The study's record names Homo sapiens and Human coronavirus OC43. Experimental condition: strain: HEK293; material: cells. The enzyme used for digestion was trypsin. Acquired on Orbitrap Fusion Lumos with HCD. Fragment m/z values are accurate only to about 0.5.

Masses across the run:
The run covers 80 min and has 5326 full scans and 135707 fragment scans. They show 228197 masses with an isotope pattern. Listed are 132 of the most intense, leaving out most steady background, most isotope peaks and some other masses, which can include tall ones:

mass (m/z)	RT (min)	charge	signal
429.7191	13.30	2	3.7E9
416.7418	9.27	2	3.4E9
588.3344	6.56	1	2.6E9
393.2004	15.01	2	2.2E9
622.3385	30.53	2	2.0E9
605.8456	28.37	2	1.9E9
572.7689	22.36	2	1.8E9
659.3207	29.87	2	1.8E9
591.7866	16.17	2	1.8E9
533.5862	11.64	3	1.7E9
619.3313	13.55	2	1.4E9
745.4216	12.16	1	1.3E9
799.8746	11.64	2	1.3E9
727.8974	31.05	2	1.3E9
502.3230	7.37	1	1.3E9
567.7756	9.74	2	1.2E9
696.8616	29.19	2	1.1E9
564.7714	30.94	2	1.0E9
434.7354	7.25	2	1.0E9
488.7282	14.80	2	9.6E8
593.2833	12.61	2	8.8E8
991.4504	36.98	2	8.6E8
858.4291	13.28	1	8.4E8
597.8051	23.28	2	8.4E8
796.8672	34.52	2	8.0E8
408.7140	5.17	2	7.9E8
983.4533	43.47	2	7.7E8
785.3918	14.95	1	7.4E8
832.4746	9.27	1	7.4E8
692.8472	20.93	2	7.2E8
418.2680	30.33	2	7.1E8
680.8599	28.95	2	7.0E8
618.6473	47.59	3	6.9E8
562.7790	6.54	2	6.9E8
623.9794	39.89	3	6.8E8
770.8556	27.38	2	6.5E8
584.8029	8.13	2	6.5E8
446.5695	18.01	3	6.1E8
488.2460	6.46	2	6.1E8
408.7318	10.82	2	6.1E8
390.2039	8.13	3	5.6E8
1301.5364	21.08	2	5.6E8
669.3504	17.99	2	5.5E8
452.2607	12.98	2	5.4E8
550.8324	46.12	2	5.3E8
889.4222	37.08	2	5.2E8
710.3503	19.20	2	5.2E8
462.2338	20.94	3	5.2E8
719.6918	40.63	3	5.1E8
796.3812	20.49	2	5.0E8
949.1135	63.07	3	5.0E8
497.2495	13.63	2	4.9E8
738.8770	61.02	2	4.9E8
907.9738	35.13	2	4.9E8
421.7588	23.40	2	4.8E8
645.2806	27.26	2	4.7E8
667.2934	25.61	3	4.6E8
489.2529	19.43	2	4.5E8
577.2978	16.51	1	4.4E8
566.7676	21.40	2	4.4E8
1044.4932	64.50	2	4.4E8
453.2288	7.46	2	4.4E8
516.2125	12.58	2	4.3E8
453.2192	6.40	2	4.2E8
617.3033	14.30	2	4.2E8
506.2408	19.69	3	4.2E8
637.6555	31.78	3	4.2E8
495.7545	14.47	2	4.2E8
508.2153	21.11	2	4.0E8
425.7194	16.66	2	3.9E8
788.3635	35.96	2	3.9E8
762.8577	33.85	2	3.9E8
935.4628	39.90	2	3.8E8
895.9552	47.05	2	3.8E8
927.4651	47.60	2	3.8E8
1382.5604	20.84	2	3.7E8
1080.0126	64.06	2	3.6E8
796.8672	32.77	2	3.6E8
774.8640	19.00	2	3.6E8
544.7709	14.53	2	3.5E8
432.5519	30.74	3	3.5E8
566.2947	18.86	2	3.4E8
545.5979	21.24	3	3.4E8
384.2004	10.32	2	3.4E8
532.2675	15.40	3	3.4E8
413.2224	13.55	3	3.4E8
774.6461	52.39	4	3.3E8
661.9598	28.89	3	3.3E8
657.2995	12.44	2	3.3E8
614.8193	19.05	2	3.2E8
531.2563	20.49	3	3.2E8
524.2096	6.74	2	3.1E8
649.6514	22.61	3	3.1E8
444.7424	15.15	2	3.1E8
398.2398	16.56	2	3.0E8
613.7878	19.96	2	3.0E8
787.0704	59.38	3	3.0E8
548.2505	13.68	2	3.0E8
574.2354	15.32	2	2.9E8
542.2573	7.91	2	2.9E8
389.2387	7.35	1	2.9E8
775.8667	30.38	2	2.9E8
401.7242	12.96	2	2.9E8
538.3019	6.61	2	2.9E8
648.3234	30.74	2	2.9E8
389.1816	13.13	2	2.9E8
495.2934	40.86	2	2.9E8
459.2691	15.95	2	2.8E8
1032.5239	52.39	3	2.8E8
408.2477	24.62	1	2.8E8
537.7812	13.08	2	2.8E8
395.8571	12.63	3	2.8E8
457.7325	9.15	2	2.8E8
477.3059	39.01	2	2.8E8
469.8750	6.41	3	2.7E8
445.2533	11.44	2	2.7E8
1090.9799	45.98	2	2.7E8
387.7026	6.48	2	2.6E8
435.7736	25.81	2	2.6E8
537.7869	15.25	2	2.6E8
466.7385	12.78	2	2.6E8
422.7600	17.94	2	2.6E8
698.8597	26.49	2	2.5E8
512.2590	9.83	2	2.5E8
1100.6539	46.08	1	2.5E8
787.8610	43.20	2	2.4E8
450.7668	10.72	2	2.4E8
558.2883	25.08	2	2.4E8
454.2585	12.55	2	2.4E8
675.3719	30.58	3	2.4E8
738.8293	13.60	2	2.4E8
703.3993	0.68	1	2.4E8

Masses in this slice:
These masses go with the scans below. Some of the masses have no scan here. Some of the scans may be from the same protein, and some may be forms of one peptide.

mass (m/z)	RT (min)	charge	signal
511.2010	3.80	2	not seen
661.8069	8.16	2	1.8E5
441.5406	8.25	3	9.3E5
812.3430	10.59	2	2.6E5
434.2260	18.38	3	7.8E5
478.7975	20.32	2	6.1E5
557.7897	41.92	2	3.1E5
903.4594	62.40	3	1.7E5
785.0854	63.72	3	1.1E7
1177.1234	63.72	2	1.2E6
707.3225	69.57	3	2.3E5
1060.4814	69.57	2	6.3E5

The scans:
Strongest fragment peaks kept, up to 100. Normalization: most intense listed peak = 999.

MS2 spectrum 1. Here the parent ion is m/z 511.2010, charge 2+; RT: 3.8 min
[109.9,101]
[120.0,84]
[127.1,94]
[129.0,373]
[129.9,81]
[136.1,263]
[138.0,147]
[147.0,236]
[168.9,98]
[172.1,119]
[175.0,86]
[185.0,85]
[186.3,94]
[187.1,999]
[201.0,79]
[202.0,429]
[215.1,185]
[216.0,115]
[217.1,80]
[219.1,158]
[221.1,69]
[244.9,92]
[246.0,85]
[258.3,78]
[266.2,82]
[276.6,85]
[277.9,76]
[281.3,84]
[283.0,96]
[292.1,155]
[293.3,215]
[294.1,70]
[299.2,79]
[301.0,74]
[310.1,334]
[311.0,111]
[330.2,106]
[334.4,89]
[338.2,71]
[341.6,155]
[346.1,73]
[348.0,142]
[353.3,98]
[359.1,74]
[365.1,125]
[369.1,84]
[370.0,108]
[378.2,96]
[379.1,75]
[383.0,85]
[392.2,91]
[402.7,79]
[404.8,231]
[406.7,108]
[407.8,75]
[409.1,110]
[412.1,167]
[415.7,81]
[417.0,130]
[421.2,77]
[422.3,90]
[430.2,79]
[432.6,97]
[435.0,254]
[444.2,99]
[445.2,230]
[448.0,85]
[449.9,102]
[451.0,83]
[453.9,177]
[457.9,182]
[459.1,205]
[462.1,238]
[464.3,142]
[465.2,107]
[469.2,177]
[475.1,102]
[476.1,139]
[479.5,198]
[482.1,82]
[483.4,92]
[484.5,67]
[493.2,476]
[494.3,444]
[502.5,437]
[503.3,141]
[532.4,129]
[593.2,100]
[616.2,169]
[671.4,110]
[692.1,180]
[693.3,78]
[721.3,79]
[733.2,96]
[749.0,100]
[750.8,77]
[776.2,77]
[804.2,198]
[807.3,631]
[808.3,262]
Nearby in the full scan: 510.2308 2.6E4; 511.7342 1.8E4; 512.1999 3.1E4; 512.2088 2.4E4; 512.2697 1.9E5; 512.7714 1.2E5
Putative peptide: DVDDDGEEK
How sure: 99%
Protein: ATP-binding cassette sub-family F member 1 (ABCF1, Q8NE71)
Explained peaks: y1-H2O at 129.0, y1 at 147.0, a2 at 187.1, b2 at 215.1, b3 at 330.2, b4 or y4-NH3 at 445.2, y4 at 462.1, precursor-H2O²⁺ at 502.5, y6 at 692.1, y7 at 807.3, y7+i at 808.3

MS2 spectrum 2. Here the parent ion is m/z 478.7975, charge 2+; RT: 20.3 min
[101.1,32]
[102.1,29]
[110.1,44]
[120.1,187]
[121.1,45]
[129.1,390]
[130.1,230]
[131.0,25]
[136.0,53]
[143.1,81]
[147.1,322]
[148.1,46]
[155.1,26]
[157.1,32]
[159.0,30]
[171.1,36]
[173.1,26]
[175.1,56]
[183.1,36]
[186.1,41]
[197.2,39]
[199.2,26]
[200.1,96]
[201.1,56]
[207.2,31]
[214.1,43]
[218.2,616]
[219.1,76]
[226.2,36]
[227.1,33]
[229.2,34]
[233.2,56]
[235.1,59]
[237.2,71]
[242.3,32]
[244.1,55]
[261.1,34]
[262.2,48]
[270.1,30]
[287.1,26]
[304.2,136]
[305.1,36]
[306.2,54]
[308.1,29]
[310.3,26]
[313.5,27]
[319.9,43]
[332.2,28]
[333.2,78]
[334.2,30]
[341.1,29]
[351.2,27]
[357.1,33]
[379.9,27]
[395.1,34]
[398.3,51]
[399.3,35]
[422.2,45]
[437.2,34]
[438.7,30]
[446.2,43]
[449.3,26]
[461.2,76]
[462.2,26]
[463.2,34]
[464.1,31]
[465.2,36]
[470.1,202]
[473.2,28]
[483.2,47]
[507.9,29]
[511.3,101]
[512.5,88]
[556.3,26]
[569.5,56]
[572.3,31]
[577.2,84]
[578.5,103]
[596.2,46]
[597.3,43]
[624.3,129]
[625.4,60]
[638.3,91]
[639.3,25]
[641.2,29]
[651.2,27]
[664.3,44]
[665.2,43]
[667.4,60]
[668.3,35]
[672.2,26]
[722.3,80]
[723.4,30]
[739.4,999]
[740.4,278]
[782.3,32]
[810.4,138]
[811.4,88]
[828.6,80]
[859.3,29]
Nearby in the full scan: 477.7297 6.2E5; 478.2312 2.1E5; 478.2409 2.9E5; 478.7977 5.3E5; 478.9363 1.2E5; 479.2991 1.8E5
Putative peptide: RLQLLDAK
How sure: 99%
Protein: Bridge-like lipid transfer protein family member 2 (BLTP2, Q14667)
Explained peaks: a1 at 129.1, y1 at 147.1, y2-H2O at 200.1, y2 at 218.2, b2 at 270.1, y3 at 333.2, b3 at 398.3, y4 at 446.2, precursor-H2O²⁺ at 470.1, b4 at 511.3, b5 at 624.3, b5+i at 625.4, b6 at 739.4, b6+i at 740.4, b7 at 810.4, b7+i at 811.4

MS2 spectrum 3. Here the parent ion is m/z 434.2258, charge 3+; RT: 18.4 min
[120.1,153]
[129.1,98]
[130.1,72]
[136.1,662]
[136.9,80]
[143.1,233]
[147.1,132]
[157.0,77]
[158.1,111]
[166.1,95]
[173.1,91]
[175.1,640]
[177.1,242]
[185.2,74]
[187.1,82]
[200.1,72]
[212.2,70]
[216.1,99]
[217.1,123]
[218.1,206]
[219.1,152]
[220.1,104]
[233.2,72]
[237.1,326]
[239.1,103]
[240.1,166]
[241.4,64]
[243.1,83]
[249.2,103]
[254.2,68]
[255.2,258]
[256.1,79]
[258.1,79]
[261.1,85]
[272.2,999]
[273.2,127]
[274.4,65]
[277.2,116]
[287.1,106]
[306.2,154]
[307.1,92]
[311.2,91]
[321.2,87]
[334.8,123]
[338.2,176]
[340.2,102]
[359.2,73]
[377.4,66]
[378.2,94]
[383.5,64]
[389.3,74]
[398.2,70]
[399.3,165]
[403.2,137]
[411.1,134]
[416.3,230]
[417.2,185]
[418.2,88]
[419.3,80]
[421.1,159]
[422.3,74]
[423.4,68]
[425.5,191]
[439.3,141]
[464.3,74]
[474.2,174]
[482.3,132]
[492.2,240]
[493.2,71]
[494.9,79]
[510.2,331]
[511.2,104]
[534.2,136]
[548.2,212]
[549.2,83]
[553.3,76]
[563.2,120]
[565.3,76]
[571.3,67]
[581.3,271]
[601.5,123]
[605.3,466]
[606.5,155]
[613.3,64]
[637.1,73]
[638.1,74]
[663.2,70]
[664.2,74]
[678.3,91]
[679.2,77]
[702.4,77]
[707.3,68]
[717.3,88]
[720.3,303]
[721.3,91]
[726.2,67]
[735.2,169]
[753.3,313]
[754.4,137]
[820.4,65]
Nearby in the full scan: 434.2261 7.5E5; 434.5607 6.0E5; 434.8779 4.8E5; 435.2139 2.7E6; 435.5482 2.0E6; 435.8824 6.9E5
Putative peptide: VHTTAADGLYPR
How sure: 99%
Protein: Transcription factor Sp9 (SP9, P0CG40)
Explained peaks: immonium Y at 136.1, y1-H2O at 157.0, y1 at 175.1, b2 at 237.1, y2 at 272.2, b3 at 338.2, b4-H2O at 421.1, b4 at 439.3, y9²⁺ at 482.3, b5-H2O at 492.2, b5-H2O+i at 493.2, b5 at 510.2, b5+i at 511.2, y4 at 548.2, y4+i at 549.2, b6 at 581.3, y11²⁺ at 601.5, y5 at 605.3, b7-H2O at 678.3, y6 at 720.3, y6+i at 721.3, b8-H2O at 735.2, b8 at 753.3, b8+i at 754.4

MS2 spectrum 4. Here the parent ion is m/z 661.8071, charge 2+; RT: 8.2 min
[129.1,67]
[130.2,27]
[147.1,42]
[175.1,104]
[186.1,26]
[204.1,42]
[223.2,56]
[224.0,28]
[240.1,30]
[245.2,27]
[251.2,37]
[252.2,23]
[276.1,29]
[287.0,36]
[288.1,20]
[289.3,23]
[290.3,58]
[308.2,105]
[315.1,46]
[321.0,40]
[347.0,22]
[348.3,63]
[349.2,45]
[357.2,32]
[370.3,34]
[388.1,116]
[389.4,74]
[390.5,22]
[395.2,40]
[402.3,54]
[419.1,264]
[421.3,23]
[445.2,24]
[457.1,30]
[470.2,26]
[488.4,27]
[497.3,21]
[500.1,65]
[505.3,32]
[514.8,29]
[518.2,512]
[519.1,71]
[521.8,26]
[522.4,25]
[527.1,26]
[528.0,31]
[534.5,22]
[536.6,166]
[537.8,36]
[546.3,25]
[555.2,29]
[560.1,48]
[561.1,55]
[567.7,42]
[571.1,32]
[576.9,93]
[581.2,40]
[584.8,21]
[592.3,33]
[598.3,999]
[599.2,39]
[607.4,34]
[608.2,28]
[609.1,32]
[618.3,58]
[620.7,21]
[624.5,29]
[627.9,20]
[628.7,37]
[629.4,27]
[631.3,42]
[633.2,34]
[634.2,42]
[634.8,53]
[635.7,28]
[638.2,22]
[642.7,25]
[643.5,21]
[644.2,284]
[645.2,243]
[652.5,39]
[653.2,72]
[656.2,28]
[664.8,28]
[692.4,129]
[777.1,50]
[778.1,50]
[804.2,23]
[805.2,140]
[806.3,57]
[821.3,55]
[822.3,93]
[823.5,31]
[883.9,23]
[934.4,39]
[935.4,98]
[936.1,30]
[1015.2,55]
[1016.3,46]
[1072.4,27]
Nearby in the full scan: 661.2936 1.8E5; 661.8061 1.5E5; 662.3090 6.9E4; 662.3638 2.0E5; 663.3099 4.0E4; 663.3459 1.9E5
Putative peptide: GLHSC(cam)HIPGC(cam)GK
How sure: 99%
Protein: Transcription factor Sp9 (SP9, P0CG40) (or a close relative)
Explained peaks: y1-H2O at 129.1, y1 at 147.1, y2-H2O at 186.1, y2 at 204.1, b3 at 308.2, b4 at 395.2, y4 at 421.3, y5 at 518.2, y5+i at 519.1, b5 at 555.2, y10²⁺ at 576.9, y6 at 631.3, b6 at 692.4, b7 at 805.2, b7+i at 806.3

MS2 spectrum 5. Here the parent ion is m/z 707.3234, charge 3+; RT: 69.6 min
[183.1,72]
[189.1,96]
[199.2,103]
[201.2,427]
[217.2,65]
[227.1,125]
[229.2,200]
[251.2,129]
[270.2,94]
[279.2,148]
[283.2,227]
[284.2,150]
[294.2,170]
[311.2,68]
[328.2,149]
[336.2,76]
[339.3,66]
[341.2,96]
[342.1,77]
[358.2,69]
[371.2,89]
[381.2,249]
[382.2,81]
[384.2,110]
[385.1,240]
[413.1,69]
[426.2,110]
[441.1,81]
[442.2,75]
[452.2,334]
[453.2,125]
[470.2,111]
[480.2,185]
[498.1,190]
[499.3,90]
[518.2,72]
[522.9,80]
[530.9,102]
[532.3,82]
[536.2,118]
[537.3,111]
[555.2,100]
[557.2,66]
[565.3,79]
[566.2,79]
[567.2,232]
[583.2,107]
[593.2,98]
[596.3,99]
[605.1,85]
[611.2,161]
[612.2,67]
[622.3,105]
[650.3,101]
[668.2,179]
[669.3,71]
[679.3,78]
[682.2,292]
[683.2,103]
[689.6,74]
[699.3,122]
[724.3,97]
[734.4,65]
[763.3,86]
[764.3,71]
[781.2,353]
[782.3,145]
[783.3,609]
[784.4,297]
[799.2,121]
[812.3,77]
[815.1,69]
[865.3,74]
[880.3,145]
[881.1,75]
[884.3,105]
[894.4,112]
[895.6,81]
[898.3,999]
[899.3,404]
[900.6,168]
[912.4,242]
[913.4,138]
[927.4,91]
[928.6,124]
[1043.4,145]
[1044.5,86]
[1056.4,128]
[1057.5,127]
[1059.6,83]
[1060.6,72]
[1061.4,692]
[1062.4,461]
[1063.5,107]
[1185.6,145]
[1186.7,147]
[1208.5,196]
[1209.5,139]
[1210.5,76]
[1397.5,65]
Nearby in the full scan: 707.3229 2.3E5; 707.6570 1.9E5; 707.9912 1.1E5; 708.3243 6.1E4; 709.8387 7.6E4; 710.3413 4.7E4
Putative peptide: GPDDILLGMFYDTDDASFK
How sure: 99%
Protein: CD302 antigen (CD302, Q8IX05) (or a close relative)
Explained peaks: b3 at 270.2, y2 at 294.2, y3 at 381.2, y3+i at 382.2, b4 at 385.1, y4 at 452.2, y4+i at 453.2, b5-H2O at 480.2, b5 at 498.1, y5 at 567.2, b6 at 611.2, b6+i at 612.2, y6 at 682.2, y6+i at 683.2, b7 at 724.3, b8-H2O at 763.3, b8 at 781.2, b8+i at 782.3, y7 at 783.3, y7+i at 784.4, y14²⁺ at 812.3, y8-H2O at 880.3, b9-H2O at 894.4, y8 at 898.3, y8+i at 899.3, b9 at 912.4, b9+i at 913.4, y9-H2O at 1043.4, y9-H2O+i at 1044.5, b10 at 1059.6, y9 at 1061.4, y9+i at 1062.4, y10 at 1208.5, y10+i at 1209.5

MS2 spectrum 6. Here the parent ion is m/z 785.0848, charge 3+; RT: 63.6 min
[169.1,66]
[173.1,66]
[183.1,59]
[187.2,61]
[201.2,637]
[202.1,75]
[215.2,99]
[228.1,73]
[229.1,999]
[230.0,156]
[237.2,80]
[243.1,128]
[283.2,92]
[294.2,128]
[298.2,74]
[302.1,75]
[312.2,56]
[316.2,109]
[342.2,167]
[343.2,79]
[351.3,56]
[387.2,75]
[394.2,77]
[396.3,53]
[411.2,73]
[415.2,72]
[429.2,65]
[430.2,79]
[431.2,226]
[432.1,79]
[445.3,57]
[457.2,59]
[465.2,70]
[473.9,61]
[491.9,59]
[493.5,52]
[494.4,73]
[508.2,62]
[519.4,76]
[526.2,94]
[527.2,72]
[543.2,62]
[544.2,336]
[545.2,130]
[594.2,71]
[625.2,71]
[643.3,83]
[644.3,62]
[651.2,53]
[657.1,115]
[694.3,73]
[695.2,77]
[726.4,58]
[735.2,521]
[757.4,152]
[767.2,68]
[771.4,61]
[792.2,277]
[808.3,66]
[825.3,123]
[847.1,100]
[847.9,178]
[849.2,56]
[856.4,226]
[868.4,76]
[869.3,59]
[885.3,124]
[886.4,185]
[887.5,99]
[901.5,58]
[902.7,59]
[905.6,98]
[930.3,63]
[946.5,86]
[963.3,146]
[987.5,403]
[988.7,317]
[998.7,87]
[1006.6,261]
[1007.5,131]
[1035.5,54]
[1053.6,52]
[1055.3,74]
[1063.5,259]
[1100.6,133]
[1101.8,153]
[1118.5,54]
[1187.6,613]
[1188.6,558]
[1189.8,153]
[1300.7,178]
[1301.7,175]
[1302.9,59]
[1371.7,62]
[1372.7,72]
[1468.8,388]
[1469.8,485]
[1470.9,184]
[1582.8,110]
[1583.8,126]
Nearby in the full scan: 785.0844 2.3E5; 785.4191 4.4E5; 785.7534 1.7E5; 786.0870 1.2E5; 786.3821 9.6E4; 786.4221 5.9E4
Putative peptide: VELSDVQNPAISITENVLHFK
How sure: 99%
Protein: Very-long-chain (3R)-3-hydroxyacyl-CoA dehydratase 3 (HACD3, Q9P035)
Explained peaks: a2 at 201.2, b4²⁺ at 215.2, b2 at 229.1, y2 at 294.2, b3 at 342.2, b4-H2O at 411.2, b4 at 429.2, y3 at 431.2, y3+i at 432.1, y8²⁺ at 494.4, b5-H2O or y4-H2O at 526.2, b5 or y4 at 544.2, y10²⁺ at 594.2, b6 or y5 at 643.3, y13²⁺ at 735.2, y6 at 757.4, b7 at 771.4, y14²⁺ at 792.2, b16-H2O²⁺ or y15-H2O²⁺ at 847.1, y15²⁺ or b16²⁺ at 856.4, b8 at 885.3, y7 at 886.4, y7+i at 887.5, y16²⁺ or b17²⁺ at 905.6, y17²⁺ at 963.3, y8 at 987.5, y18²⁺ at 1006.6, b10-H2O at 1035.5, b10 at 1053.6, y19²⁺ at 1063.5, y9 at 1100.6, y20-H2O²⁺ at 1118.5, y10 at 1187.6, y10+i at 1188.6, y11 at 1300.7, y11+i at 1301.7, y12 at 1371.7, y13 at 1468.8, y14 at 1582.8, y14+i at 1583.8

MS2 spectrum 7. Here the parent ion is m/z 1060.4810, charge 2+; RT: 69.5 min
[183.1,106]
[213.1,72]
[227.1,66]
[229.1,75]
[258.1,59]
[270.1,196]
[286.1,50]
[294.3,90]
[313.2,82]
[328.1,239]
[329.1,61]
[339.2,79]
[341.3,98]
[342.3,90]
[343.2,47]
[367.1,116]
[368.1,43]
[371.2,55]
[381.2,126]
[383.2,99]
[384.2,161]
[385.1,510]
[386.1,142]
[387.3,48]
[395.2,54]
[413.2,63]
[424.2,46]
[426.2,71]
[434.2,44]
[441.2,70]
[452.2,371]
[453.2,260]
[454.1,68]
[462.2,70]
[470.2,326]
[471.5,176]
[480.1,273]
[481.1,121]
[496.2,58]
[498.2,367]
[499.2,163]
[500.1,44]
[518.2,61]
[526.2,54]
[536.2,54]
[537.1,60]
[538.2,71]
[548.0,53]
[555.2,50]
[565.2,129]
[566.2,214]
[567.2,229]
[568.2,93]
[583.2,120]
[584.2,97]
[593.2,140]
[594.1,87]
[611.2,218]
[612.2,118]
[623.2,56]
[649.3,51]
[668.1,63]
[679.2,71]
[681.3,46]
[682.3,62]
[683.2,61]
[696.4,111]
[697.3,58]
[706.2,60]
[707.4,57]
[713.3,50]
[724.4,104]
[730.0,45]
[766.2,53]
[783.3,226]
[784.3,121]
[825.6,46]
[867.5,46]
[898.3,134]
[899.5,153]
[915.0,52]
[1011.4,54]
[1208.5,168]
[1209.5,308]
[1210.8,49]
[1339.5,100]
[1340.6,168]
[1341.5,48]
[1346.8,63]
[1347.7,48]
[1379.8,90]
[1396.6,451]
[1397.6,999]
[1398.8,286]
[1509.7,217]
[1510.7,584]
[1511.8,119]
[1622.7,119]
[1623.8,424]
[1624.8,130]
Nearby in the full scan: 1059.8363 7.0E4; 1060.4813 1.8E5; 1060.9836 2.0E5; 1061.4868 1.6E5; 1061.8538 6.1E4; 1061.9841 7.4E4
The same neutral mass as scan 5, at another charge and at about the same time. Recurring here: scan 5's y2, y3, y4, y5, y6, y7, y8 and y10.
Putative peptide: GPDDILLGMFYDTDDASFK
How sure: 99%
Protein: CD302 antigen (CD302, Q8IX05) (or a close relative)
Explained peaks: b3 at 270.1, y2 at 294.3, b4-H2O at 367.1, y3 at 381.2, b4 at 385.1, b4+i at 386.1, y4-H2O at 434.2, y4 at 452.2, a5 at 470.2, b5-H2O at 480.1, b5 at 498.2, b5+i at 499.2, y5 at 567.2, y5+i at 568.2, a6 at 583.2, b6-H2O at 593.2, b6 at 611.2, y6 at 682.3, a7 at 696.4, b7 at 724.4, y7-NH3 at 766.2, y7 at 783.3, y7+i at 784.3, y8 at 898.3, y10 at 1208.5, y11 at 1339.5, y12 at 1396.6, y13 at 1509.7, y14 at 1622.7

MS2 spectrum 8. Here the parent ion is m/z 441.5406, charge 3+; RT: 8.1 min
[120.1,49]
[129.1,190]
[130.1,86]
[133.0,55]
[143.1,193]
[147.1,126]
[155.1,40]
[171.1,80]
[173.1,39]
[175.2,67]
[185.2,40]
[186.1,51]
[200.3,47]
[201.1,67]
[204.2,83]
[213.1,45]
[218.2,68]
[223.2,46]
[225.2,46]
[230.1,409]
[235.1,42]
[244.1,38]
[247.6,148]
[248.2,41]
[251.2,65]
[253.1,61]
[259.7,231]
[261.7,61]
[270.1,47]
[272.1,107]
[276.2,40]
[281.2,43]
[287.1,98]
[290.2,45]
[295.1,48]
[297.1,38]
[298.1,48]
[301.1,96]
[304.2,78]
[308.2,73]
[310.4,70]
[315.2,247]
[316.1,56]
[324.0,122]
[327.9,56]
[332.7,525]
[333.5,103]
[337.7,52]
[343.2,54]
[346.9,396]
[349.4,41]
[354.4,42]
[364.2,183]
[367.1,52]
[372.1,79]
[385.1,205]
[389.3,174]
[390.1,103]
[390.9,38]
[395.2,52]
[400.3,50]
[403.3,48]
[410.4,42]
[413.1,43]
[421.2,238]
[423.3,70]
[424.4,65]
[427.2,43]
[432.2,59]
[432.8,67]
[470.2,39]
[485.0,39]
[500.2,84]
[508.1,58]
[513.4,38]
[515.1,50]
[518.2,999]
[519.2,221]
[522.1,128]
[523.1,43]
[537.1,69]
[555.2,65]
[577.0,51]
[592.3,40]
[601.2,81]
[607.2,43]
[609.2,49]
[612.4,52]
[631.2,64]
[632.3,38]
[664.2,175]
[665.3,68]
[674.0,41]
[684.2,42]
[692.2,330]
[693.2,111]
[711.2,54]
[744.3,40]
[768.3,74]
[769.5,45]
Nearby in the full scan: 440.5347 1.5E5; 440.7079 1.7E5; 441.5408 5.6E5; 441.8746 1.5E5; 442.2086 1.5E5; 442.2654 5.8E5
The same neutral mass as scan 4, at another charge and at about the same time. Recurring here: that scan's b3, b4, b5, b6, y1, y2, y4 and y5.
Putative peptide: GLHSC(cam)HIPGC(cam)GK
How sure: 99%
Protein: Transcription factor Sp9 (SP9, P0CG40) (or a close relative)
Explained peaks: y1-H2O at 129.1, a2 at 143.1, y1 at 147.1, b2 at 171.1, y2 at 204.2, y5²⁺ at 259.7, b3 at 308.2, b6²⁺ at 346.9, y3 at 364.2, y10³⁺ or y7²⁺ at 385.1, b4 at 395.2, y4 at 421.2, y5-H2O at 500.2, y5 at 518.2, y5+i at 519.2, b5 at 555.2, b6 at 692.2, b6+i at 693.2, y7 at 768.3, y7+i at 769.5

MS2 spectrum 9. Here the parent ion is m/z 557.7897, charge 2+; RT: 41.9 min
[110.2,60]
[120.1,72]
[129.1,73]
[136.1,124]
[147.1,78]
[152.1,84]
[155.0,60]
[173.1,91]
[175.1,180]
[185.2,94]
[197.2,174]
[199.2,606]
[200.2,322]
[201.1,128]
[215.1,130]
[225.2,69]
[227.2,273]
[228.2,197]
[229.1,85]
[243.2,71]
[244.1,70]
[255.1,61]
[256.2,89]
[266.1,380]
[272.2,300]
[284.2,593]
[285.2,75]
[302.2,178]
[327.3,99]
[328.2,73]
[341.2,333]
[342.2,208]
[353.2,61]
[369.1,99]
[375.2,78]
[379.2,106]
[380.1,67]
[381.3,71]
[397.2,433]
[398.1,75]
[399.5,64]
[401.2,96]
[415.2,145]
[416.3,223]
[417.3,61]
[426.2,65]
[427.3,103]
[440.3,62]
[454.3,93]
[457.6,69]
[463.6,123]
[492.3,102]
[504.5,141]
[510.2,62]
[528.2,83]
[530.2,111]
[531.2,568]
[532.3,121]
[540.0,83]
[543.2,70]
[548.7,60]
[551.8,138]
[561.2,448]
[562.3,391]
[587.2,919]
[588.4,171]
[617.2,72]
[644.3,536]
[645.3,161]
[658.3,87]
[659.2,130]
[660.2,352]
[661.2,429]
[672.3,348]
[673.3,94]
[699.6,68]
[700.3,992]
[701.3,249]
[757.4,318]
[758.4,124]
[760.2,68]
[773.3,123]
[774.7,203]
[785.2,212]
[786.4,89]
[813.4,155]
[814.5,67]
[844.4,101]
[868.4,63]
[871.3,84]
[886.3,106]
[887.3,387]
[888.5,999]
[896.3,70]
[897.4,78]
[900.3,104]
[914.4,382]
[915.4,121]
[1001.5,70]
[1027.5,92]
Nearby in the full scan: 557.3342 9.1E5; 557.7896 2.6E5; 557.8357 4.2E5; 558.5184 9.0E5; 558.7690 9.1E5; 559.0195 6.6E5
Putative peptide: (ac)-ATSILGEEPR
How sure: 70%
Alternatives: (ac)-ATSLLGEEPR, probability 30%
The sequence fits with Ile and with Leu.
Protein: Transcription factor Sp9 (SP9, P0CG40) (or a close relative)
Explained peaks under the best match: y1 at 175.1, b2-H2O at 197.2, b2 at 215.1, y2-NH3 at 255.1, y2 at 272.2, b3-H2O at 284.2, b3 at 302.2, b4-H2O at 397.2, b4-H2O+i at 398.1, y3 at 401.2, b4 at 415.2, b5-H2O at 510.2, b5 at 528.2, y4 at 530.2, precursor-H2O²⁺ at 548.7, y5 at 587.2, y5+i at 588.4, y6 at 700.3, y6+i at 701.3, y7 at 813.4, y7+i at 814.5, y8 at 900.3, y9 at 1001.5

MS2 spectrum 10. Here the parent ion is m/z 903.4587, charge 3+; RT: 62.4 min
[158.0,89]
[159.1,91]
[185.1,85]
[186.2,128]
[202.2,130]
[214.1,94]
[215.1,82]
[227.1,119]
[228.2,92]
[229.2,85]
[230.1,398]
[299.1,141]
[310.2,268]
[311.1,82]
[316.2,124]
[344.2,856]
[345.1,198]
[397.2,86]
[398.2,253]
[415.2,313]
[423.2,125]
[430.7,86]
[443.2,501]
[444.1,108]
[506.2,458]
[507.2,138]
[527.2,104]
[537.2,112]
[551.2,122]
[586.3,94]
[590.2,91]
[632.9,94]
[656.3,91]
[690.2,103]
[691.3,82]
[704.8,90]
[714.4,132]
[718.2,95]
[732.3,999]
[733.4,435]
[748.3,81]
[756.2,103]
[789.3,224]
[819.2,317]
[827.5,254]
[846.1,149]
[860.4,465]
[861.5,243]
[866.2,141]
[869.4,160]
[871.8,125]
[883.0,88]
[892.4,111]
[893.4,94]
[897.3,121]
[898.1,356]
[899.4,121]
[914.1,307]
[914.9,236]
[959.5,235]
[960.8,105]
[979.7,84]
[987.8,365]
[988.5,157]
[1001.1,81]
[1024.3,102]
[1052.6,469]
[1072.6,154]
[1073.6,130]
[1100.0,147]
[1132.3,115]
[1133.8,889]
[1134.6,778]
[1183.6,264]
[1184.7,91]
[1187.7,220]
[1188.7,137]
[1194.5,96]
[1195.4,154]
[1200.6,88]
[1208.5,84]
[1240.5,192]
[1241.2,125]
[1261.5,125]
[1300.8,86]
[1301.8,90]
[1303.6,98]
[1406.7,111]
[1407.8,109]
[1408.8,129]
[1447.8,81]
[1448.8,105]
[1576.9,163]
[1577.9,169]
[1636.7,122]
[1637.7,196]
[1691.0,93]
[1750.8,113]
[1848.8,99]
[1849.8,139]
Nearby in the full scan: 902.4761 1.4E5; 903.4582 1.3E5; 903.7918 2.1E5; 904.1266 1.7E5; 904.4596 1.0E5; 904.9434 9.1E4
Putative peptide: (cam)-GDNVYEFHLEFLDLVKPEPVYK
How sure: 70%
Protein: Very-long-chain (3R)-3-hydroxyacyl-CoA dehydratase 3 (HACD3, Q9P035), if the peptide is right
Explained peaks: a2 at 202.2, b2 at 230.1, y2 at 310.2, a3 at 316.2, b3 at 344.2, a4 at 415.2, b4 at 443.2, b4+i at 444.1, y4 at 506.2, y4+i at 507.2, b11²⁺ at 704.8, y6-H2O at 714.4, b6-NH3 at 718.2, y6 at 732.3, y6+i at 733.4, y18³⁺ at 756.2, y13²⁺ or y19³⁺ at 789.3, b13²⁺ at 819.2, y7 at 860.4, y7+i at 861.5, y15²⁺ at 914.1, y8 at 959.5, y16²⁺ at 987.8, y9 at 1072.6, y9+i at 1073.6, b9 at 1132.3, y18²⁺ at 1133.8, y10 at 1187.7, y10+i at 1188.7, y20²⁺ at 1240.5, b10 at 1261.5, y11 at 1300.8, y12 at 1447.8, y13 at 1576.9, y13+i at 1577.9, b13 at 1636.7, b15 at 1848.8, b15+i at 1849.8

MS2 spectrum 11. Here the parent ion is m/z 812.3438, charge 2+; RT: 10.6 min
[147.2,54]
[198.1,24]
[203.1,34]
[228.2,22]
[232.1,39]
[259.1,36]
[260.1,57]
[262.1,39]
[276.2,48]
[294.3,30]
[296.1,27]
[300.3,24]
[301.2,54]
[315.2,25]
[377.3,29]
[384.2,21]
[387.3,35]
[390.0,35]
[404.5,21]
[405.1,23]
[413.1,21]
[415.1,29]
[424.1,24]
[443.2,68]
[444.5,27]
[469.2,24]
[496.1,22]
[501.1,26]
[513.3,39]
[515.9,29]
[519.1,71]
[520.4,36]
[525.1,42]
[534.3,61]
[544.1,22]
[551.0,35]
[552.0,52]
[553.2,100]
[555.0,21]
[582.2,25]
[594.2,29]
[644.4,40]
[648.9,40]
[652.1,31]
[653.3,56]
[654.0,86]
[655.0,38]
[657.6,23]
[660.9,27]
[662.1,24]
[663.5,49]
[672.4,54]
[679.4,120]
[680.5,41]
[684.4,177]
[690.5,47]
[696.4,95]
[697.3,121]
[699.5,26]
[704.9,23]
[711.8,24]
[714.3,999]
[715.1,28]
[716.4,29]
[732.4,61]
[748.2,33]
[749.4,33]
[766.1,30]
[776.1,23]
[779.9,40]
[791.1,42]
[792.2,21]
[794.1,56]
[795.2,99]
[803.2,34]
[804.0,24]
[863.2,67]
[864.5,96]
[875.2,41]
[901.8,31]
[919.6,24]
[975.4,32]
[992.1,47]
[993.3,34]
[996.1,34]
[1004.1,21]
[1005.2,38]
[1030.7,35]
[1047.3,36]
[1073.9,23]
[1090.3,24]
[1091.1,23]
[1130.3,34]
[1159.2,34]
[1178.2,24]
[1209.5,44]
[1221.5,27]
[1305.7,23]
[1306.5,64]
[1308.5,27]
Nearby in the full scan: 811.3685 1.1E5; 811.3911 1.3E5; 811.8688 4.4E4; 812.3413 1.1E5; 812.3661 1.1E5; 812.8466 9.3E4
Putative peptide: SDLNM(ox)QQQEEEEK
How sure: 90%
Protein: Bridge-like lipid transfer protein family member 2 (BLTP2, Q14667)
Explained peaks: y1 at 147.2, b2 at 203.1, y2 at 276.2, y3 at 405.1, y4 at 534.3, y7 at 919.6

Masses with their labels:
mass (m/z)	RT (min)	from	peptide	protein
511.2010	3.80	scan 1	DVDDDGEEK	ABCF1
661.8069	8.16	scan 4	GLHSC(cam)HIPGC(cam)GK	SP9 (or a close relative)
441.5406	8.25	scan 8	GLHSC(cam)HIPGC(cam)GK	SP9 (or a close relative)
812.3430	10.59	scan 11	SDLNM(ox)QQQEEEEK	BLTP2
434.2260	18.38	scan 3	VHTTAADGLYPR	SP9
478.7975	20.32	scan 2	RLQLLDAK	BLTP2
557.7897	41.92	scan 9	(ac)-ATSILGEEPR (I or L uncertain)	SP9 (or a close relative)
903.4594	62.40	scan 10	(cam)-GDNVYEFHLEFLDLVKPEPVYK (uncertain)	HACD3, if the peptide is right
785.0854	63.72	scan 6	VELSDVQNPAISITENVLHFK	HACD3
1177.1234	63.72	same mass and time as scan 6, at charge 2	VELSDVQNPAISITENVLHFK	HACD3
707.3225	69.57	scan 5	GPDDILLGMFYDTDDASFK	CD302 (or a close relative)
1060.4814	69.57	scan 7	GPDDILLGMFYDTDDASFK	CD302 (or a close relative)

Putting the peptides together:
- Scans 2 and 11: 2 peptides of Bridge-like lipid transfer protein family member 2 (BLTP2, Q14667). These scans cover residues 907-914 and 2199-2211 of its 2235 residues.
- Scans 3, 4, 8 and 9: 3 peptides of Transcription factor Sp9 (SP9, P0CG40). These scans cover residues 2-11, 137-148 and 330-341 of its 484 residues. 2 of the peptides could also come from a close relative.